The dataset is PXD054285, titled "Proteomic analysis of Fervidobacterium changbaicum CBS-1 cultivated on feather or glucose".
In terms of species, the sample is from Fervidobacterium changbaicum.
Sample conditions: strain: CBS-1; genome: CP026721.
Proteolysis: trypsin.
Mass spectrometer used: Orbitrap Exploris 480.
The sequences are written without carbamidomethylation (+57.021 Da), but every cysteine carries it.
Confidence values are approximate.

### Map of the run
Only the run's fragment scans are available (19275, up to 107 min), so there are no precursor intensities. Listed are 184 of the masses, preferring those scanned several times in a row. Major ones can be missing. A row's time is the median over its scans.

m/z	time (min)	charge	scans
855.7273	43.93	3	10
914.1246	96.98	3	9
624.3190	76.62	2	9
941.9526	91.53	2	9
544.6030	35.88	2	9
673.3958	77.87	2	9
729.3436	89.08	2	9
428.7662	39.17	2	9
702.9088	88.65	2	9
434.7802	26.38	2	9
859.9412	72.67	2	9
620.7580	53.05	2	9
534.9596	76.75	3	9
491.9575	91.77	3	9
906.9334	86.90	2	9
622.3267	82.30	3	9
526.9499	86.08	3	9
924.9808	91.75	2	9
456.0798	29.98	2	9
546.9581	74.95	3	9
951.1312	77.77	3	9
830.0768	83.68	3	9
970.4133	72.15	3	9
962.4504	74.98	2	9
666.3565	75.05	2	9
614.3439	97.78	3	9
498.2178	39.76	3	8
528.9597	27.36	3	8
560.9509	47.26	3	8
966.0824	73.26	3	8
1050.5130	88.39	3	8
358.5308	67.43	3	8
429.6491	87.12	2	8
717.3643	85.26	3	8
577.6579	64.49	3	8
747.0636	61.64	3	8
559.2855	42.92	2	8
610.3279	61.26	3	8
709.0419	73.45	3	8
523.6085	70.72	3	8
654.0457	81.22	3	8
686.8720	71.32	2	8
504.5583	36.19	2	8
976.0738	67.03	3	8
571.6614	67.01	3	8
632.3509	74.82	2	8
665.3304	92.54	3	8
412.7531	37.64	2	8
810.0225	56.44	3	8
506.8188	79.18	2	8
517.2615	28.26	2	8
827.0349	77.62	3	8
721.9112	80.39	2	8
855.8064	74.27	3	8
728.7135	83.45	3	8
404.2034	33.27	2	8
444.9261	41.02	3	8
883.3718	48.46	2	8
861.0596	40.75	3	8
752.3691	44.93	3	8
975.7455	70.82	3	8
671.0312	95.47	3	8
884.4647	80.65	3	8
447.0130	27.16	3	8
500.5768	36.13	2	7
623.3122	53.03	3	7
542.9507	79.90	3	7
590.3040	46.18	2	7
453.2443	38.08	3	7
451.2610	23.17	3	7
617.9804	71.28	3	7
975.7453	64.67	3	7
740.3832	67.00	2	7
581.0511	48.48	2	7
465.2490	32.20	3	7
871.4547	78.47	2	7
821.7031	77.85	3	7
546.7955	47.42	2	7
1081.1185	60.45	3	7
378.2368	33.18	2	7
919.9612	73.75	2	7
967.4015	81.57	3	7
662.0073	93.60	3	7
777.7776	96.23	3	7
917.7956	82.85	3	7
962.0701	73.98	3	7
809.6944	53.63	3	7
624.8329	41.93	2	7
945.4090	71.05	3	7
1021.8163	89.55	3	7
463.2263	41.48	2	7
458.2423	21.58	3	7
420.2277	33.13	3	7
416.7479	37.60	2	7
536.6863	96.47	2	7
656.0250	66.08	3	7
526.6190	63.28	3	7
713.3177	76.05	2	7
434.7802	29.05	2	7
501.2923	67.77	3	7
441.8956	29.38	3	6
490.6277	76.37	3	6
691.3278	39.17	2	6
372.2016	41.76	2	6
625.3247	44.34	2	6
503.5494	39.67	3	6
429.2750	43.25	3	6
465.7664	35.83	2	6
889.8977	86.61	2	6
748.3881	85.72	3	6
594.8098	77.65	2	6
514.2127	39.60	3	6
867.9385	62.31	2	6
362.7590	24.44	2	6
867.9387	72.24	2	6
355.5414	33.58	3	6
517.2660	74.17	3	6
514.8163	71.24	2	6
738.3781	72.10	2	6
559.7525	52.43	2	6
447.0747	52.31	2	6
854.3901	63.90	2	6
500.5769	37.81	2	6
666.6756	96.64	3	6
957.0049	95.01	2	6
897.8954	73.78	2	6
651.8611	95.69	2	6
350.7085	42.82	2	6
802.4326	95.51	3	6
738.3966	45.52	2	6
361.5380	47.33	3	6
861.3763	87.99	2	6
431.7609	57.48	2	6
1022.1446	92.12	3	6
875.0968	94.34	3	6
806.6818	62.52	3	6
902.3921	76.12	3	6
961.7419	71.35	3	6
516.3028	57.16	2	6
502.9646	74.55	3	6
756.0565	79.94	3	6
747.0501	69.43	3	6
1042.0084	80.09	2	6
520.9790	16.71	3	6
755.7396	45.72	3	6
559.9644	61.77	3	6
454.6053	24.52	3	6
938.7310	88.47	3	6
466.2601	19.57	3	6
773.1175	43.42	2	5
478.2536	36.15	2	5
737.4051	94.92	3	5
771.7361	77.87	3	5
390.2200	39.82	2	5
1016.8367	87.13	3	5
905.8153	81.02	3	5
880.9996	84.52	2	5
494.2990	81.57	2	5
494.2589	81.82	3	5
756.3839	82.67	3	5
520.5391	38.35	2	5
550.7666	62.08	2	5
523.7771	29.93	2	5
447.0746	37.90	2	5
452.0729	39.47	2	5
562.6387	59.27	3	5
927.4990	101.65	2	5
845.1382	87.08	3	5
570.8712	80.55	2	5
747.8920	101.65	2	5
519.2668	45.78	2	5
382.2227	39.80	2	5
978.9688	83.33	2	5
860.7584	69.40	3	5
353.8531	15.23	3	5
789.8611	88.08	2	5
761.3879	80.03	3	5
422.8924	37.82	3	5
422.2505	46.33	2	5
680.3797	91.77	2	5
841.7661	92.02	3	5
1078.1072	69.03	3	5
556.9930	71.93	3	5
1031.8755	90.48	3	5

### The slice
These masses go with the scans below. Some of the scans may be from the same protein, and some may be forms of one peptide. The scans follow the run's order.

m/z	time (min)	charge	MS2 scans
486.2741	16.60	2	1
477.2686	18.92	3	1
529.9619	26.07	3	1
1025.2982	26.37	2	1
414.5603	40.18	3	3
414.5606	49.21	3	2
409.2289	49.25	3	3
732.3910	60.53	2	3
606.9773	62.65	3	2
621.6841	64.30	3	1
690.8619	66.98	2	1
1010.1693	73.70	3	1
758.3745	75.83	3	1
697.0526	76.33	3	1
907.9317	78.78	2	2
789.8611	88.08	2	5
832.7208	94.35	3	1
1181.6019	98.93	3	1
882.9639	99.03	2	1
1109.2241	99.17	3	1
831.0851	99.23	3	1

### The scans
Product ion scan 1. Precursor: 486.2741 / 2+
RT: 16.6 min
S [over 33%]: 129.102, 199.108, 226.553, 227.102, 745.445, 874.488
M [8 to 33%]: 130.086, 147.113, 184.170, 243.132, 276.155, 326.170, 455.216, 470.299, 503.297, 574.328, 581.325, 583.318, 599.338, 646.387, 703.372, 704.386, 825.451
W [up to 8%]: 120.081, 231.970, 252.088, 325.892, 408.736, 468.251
Matched peaks: 129.102 -> y1-H2O | 130.086 -> y1-NH3 | 147.113 -> y1 | 199.108 -> a2 | 227.102 -> b2 | 243.132 -> internal LE | 276.155 -> y2 | 326.170 -> b3 | 455.216 -> b4 | 470.299 -> internal VEKL | 583.318 -> b5 | 646.387 -> y5 | 745.445 -> y6 | 874.488 -> y7
Leading candidate: PEVEKLEK [0.99]
From: ABC transporter substrate-binding protein (CBS1_02065, A0ABX5QQP1)

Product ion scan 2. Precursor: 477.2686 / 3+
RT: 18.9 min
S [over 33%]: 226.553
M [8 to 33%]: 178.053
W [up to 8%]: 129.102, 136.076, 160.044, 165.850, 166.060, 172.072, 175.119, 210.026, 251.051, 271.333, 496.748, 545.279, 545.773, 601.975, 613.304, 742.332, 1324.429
Matched peaks: 175.119 -> y1 | 496.748 -> y8^2+ | 545.279 -> y9^2+ | 613.304 -> y5
Leading candidate: KIVPHLESVHDR [0.90]

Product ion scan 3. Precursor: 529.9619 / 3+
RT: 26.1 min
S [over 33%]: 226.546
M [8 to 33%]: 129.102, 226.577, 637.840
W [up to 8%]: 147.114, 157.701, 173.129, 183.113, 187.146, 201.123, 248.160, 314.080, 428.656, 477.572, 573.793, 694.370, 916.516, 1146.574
Matched peaks: 129.102 -> y1-H2O | 147.114 -> y1 | 173.129 -> a2 | 183.113 -> b2-H2O | 201.123 -> b2 | 248.160 -> y2 | 573.793 -> y10^2+ | 637.840 -> y11^2+ | 694.370 -> y12^2+ | 916.516 -> y8 | 1146.574 -> y10
Leading candidate: VTIKDDGNLRVETK [0.90]

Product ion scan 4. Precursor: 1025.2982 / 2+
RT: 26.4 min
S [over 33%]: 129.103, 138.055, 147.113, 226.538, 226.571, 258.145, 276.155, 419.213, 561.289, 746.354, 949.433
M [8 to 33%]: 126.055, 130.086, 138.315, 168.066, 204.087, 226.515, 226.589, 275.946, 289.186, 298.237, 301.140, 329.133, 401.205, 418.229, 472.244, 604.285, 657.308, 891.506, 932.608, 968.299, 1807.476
Matched peaks: none made
Leading candidate: not identified

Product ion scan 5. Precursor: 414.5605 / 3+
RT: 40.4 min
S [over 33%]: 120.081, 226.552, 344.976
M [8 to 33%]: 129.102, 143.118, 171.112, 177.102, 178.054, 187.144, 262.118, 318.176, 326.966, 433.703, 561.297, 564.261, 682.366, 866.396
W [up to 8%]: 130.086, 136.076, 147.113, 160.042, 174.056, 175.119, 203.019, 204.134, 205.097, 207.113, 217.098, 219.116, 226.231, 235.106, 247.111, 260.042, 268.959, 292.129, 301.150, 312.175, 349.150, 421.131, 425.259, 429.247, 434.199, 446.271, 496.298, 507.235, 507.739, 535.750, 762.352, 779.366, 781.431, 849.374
Matched peaks: 175.119 -> y1 | 187.144 -> a2 | 312.175 -> y2 | 425.259 -> y3 | 496.298 -> y4 | 682.366 -> y6 | 781.431 -> y7
Leading candidate: TIM(+15.99)VVDAAIHR [0.90]

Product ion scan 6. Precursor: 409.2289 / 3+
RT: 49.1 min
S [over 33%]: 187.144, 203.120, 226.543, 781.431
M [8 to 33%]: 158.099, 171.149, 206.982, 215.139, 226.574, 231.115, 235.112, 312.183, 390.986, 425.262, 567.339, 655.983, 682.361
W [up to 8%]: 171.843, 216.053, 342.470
Compared with scan 5, this peptide measures about 15.99 Da lighter. Recurring here: that scan's y2, y3, y6 and y7.
Matched peaks: 187.144 -> a2 | 203.120 -> internal MV-CO | 215.139 -> b2 | 231.115 -> internal MV | 312.183 -> y2 | 425.262 -> y3 | 567.339 -> y5 | 682.361 -> y6 | 781.431 -> y7
Leading candidate: TIMVVDAAIHR [0.99]

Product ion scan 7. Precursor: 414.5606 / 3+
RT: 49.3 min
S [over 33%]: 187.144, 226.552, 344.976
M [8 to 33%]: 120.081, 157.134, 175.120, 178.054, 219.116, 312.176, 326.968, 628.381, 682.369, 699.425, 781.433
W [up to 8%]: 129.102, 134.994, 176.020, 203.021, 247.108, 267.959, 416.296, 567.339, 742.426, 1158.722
The same precursor as scan 5, but 9 min later. The peaks in common include that scan's y1, y2, y6 and y7.
Matched peaks: 175.120 -> y1 | 187.144 -> a2 | 312.176 -> y2 | 567.339 -> y5 | 682.369 -> y6 | 781.433 -> y7
Leading candidate: TIM(+15.99)VVDAAIHR [0.99]

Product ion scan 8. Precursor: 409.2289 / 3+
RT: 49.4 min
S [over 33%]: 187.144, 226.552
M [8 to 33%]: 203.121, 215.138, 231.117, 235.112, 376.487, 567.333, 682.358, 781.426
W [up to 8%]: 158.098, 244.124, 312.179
The same precursor as scan 6 and at about the same time. Shared peaks include scan 6's b2, y2, y5, y6 and y7.
Matched peaks: 187.144 -> a2 | 215.138 -> b2 | 312.179 -> y2 | 567.333 -> y5 | 682.358 -> y6 | 781.426 -> y7
Leading candidate: TIMVVDAAIHR [0.99]

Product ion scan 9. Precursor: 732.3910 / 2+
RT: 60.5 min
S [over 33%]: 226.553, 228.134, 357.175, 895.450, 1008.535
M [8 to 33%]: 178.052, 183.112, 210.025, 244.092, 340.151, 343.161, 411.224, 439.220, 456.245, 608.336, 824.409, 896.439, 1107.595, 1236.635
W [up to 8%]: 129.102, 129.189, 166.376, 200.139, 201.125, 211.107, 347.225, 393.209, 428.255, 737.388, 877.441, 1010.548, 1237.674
Matched peaks: 129.102 -> y1-H2O | 200.139 -> a2 | 211.107 -> b2-NH3 | 228.134 -> b2 | 244.092 -> internal NE | 340.151 -> b3-NH3 | 343.161 -> internal NEV | 347.225 -> y3 | 357.175 -> b3 | 439.220 -> b4-NH3 | 456.245 -> b4 | 608.336 -> y5 | 737.388 -> y6 | 824.409 -> y7 | 877.441 -> y8-H2O | 895.450 -> y8 | 1008.535 -> y9 | 1107.595 -> y10 | 1236.635 -> y11
Leading candidate: LNEVIASENFTVK [0.99]

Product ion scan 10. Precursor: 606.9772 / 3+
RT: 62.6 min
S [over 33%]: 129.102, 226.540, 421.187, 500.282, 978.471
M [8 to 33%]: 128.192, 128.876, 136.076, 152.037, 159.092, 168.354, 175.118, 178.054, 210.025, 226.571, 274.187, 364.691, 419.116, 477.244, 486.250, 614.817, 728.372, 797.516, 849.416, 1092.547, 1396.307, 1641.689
Matched peaks: 136.076 -> Y immonium | 159.092 -> W immonium | 175.118 -> y1 | 274.187 -> y2 | 364.691 -> b6^2+ | 477.244 -> b8-NH3^2+ | 500.282 -> y4 | 614.817 -> y9^2+ | 728.372 -> b6 | 849.416 -> y6 | 978.471 -> y7
Leading candidate: KFESVHLEYWPEVR [0.99]

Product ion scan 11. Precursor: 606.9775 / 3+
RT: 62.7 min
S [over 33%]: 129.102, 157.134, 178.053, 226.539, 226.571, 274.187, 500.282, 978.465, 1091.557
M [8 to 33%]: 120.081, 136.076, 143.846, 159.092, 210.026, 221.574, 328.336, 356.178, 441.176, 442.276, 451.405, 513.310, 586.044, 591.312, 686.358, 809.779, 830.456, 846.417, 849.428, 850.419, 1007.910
Same precursor as scan 10 and at about the same time. Shared peaks include scan 10's y2, y4, y6 and y7.
Matched peaks: 120.081 -> F immonium | 136.076 -> Y immonium | 159.092 -> W immonium | 274.187 -> y2 | 356.178 -> b6-NH3^2+ | 500.282 -> y4 | 591.312 -> b5 | 686.358 -> y5 | 849.428 -> y6 | 978.465 -> y7 | 1091.557 -> y8
Leading candidate: KFESVHLEYWPEVR [0.99]

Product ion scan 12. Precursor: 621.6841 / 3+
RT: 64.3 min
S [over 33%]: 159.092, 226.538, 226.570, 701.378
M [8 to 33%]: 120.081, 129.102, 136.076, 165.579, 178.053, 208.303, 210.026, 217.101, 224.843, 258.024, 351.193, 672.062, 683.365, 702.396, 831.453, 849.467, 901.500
Matched peaks: 120.081 -> F immonium | 129.102 -> y1-H2O | 351.193 -> y6^2+ | 683.365 -> y6-H2O | 701.378 -> y6 | 831.453 -> b7-H2O | 849.467 -> b7 | 901.500 -> y8
Leading candidate: RPTVFFTITVPDDKVK [0.60]
From: ABC transporter substrate-binding protein (CBS1_02065, A0ABX5QQP1), if the peptide is right

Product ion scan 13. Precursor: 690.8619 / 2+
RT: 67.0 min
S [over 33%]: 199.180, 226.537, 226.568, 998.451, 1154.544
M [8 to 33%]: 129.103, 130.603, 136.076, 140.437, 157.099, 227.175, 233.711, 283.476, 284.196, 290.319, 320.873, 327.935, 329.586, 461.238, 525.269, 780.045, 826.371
Matched peaks: 129.103 -> y1-H2O | 136.076 -> Y immonium | 199.180 -> a2 | 227.175 -> b2 | 284.196 -> b3 | 525.269 -> y4 | 826.371 -> y6 | 998.451 -> y8 | 1154.544 -> y10
Leading candidate: IIGVTAWDSYQK [0.90]
From: ABC transporter substrate-binding protein (CBS1_02065, A0ABX5QQP1)

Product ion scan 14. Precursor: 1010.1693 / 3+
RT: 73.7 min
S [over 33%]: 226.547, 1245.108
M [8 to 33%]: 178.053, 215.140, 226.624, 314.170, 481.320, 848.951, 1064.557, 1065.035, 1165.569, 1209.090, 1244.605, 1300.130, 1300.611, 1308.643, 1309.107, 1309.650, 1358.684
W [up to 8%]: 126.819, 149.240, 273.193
Matched peaks: 215.140 -> a2 | 314.170 -> b3 | 848.951 -> y14^2+ | 1064.557 -> y18^2+ | 1165.569 -> y20^2+ | 1209.090 -> y21^2+ | 1244.605 -> y22^2+ | 1245.108 -> y22^2+ isotope | 1300.130 -> y23-NH3^2+ | 1308.643 -> y23^2+
Leading candidate: ELAVQASSDTNTDVDRNQIQAELNQLR [0.85] / ELAVQASSDTNTNVDRNQIQAELDQLR [0.05]
The fragments do not clearly separate these candidates.

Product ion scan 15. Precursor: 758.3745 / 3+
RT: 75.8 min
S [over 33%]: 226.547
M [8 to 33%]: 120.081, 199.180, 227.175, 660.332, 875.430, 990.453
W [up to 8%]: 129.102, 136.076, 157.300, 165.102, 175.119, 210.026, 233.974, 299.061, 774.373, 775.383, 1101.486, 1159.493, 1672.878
Matched peaks: 120.081 -> F immonium | 136.076 -> Y immonium | 175.119 -> y1 | 660.332 -> y5 | 774.373 -> y6 | 875.430 -> y7 | 990.453 -> y8 | 1101.486 -> y9-NH3
Leading candidate: FKYIIVDEFQDTNDLQER [0.90]

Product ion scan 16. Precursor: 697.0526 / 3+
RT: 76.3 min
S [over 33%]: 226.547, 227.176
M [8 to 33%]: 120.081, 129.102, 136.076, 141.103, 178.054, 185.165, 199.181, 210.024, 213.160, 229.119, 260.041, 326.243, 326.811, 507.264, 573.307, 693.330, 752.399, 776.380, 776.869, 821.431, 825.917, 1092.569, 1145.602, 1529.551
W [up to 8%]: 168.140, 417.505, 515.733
Matched peaks: 120.081 -> F immonium | 136.076 -> Y immonium | 185.165 -> internal LV-CO | 199.181 -> a2 | 213.160 -> internal LV | 227.176 -> b2 | 229.119 -> internal VE | 326.243 -> b3 | 507.264 -> y4 | 573.307 -> y10^2+ | 693.330 -> y6 | 776.380 -> y13^2+ | 821.431 -> y7 | 825.917 -> y14^2+ | 1145.602 -> y10
Leading candidate: LLVIVENYPNLKADANFR [0.90]

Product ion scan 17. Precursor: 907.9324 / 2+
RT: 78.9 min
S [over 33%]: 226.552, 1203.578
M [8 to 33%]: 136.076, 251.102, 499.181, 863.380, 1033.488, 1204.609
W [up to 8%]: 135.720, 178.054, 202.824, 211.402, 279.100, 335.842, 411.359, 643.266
Matched peaks: 136.076 -> Y immonium | 251.102 -> a2 | 279.100 -> b2 | 499.181 -> b4 | 863.380 -> y8 | 1033.488 -> y10 | 1203.578 -> y12
Leading candidate: DYYGIGLGISGQDDVSR [0.90]

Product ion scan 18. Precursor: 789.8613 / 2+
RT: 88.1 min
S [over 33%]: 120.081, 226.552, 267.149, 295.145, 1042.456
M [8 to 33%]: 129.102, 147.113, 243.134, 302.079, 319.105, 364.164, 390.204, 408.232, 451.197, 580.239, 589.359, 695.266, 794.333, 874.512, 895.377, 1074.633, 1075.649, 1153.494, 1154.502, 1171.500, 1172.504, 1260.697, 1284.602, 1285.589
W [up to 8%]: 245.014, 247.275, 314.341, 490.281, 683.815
Matched peaks: 120.081 -> F immonium | 129.102 -> y1-H2O | 147.113 -> y1 | 243.134 -> internal LE | 267.149 -> a2 | 295.145 -> b2 | 364.164 -> y3 | 390.204 -> internal FLE | 408.232 -> b3 | 451.197 -> y4 | 580.239 -> y5 | 695.266 -> y6 | 794.333 -> y7 | 895.377 -> y8 | 1042.456 -> y9 | 1153.494 -> y10-H2O | 1154.502 -> y10-H2O isotope | 1171.500 -> y10 | 1172.504 -> y10 isotope | 1284.602 -> y11
Leading candidate: FFLEFTVDESCGK [0.99]
From: NADH-quinone oxidoreductase subunit NuoF (CBS1_03035, A0ABX5QRD5)

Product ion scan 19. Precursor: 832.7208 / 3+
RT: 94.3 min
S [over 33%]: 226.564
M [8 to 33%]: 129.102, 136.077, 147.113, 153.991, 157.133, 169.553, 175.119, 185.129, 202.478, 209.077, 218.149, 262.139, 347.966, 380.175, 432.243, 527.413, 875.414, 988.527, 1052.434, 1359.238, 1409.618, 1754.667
Matched peaks: 129.102 -> y1-H2O | 147.113 -> y1 | 218.149 -> y2 | 432.243 -> y4 | 875.414 -> b10 | 1052.434 -> y9 | 1409.618 -> y12
Leading candidate: LGAIMGSGGMIVLDEDDCMVDVAK [0.90]
From: NADH-quinone oxidoreductase subunit NuoF (CBS1_03035, A0ABX5QRD5)

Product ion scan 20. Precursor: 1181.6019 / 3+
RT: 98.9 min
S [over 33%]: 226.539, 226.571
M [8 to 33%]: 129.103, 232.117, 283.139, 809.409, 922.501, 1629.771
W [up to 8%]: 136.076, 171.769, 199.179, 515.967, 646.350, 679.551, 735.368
Matched peaks: 129.103 -> y1-H2O | 136.076 -> Y immonium | 283.139 -> internal PNA | 646.350 -> y6 | 735.368 -> b7 | 809.409 -> y7 | 922.501 -> y8 | 1629.771 -> y14
Leading candidate: VSSFSNLVVEETPNAIIIYQDSDVLYLNNSAK [0.60]

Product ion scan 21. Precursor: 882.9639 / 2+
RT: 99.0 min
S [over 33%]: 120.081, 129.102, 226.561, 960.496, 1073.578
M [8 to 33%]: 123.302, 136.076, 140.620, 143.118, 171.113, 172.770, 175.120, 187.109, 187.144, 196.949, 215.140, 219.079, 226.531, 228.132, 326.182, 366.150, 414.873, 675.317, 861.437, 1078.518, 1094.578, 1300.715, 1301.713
Matched peaks: 120.081 -> F immonium | 175.120 -> y1 | 219.079 -> b2 | 366.150 -> b3 | 675.317 -> b6-NH3 | 861.437 -> y7 | 960.496 -> y8 | 1073.578 -> y9 | 1300.715 -> y11 | 1301.713 -> y11 isotope
Leading candidate: SMFVNLIVLTEVEDR [0.99]

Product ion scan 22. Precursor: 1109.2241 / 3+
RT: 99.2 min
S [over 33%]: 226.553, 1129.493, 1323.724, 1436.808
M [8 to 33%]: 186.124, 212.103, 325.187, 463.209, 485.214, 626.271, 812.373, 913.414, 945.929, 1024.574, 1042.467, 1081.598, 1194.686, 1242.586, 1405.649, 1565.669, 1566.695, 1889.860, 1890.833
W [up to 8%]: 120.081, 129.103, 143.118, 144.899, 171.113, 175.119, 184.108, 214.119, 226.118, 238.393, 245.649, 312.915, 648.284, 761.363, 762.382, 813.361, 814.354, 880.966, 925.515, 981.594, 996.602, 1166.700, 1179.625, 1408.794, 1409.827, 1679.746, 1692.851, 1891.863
Matched peaks: 143.118 -> internal GI-CO | 171.113 -> internal GI | 175.119 -> y1 | 184.108 -> internal PN-CO | 186.124 -> a2 | 212.103 -> internal PN | 214.119 -> b2 | 325.187 -> internal IPN | 463.209 -> y4 | 626.271 -> y5 | 648.284 -> internal PNLCY | 761.363 -> internal PNLCYL | 812.373 -> y7 | 913.414 -> y8 | 925.515 -> b8 | 1024.574 -> b9 | 1042.467 -> y9 | 1081.598 -> b10 | 1129.493 -> y10 | 1194.686 -> b11 | 1242.586 -> y11 | 1323.724 -> b12 | 1405.649 -> y12 | 1436.808 -> b13 | 1565.669 -> y13 | 1889.860 -> y16
Leading candidate: NVLEALREVGIEIPNLCYLSETSVYGACR [0.99]

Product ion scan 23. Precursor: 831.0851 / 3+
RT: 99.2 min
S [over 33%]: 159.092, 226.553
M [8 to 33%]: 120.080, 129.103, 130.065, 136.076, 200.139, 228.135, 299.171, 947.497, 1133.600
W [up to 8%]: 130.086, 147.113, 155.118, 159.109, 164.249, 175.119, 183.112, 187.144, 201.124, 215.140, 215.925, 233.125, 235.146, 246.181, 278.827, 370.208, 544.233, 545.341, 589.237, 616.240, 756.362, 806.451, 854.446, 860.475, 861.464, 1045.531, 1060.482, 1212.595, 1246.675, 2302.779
Matched peaks: 129.103 -> y1-H2O | 130.086 -> y1-NH3 | 136.076 -> Y immonium | 147.113 -> y1 | 159.092 -> W immonium | 183.112 -> internal LS-H2O | 200.139 -> a2 | 201.124 -> internal LS | 228.135 -> b2 | 246.181 -> y2 | 299.171 -> b3 | 370.208 -> b4 | 545.341 -> y4 | 589.237 -> internal SWEW | 756.362 -> b8-H2O | 860.475 -> y6 | 947.497 -> y7 | 1133.600 -> y9 | 1246.675 -> y10
Leading candidate: NIAAPYSGNNGWLSVSWEWLVK [0.90]
From: ABC transporter substrate-binding protein (CBS1_02065, A0ABX5QQP1)

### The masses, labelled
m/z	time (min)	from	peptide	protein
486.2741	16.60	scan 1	PEVEKLEK	ABC transporter substrate-binding protein (A0ABX5QQP1)
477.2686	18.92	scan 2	KIVPHLESVHDR	-
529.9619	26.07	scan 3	VTIKDDGNLRVETK	-
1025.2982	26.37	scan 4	unknown	-
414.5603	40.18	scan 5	TIM(+15.99)VVDAAIHR	-
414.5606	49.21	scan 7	TIM(+15.99)VVDAAIHR	-
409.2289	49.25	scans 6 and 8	TIMVVDAAIHR	-
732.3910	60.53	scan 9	LNEVIASENFTVK	-
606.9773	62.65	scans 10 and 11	KFESVHLEYWPEVR	-
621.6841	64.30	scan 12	RPTVFFTITVPDDKVK (uncertain)	ABC transporter substrate-binding protein (A0ABX5QQP1), if the peptide is right
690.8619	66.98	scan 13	IIGVTAWDSYQK	ABC transporter substrate-binding protein (A0ABX5QQP1)
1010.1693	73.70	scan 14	ELAVQASSDTNTDVDRNQIQAELNQLR	-
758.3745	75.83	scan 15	FKYIIVDEFQDTNDLQER	-
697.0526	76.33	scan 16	LLVIVENYPNLKADANFR	-
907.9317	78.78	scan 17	DYYGIGLGISGQDDVSR	-
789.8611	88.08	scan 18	FFLEFTVDESCGK	NADH-quinone oxidoreductase subunit NuoF (A0ABX5QRD5)
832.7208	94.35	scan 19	LGAIMGSGGMIVLDEDDCMVDVAK	NADH-quinone oxidoreductase subunit NuoF (A0ABX5QRD5)
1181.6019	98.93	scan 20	VSSFSNLVVEETPNAIIIYQDSDVLYLNNSAK (uncertain)	-
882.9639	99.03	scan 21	SMFVNLIVLTEVEDR	-
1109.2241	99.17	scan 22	NVLEALREVGIEIPNLCYLSETSVYGACR	-
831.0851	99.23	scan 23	NIAAPYSGNNGWLSVSWEWLVK	ABC transporter substrate-binding protein (A0ABX5QQP1)

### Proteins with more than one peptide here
- Scans 1, 13 and 23: 3 peptides of ABC transporter substrate-binding protein (CBS1_02065, A0ABX5QQP1). These scans cover residues 67-78, 110-117 and 213-234 of its 302 residues. Scan 12 may belong here too.
- Scans 18 and 19: 2 peptides of NADH-quinone oxidoreductase subunit NuoF (CBS1_03035, A0ABX5QRD5). These scans cover residues 423-459 of its 609 residues.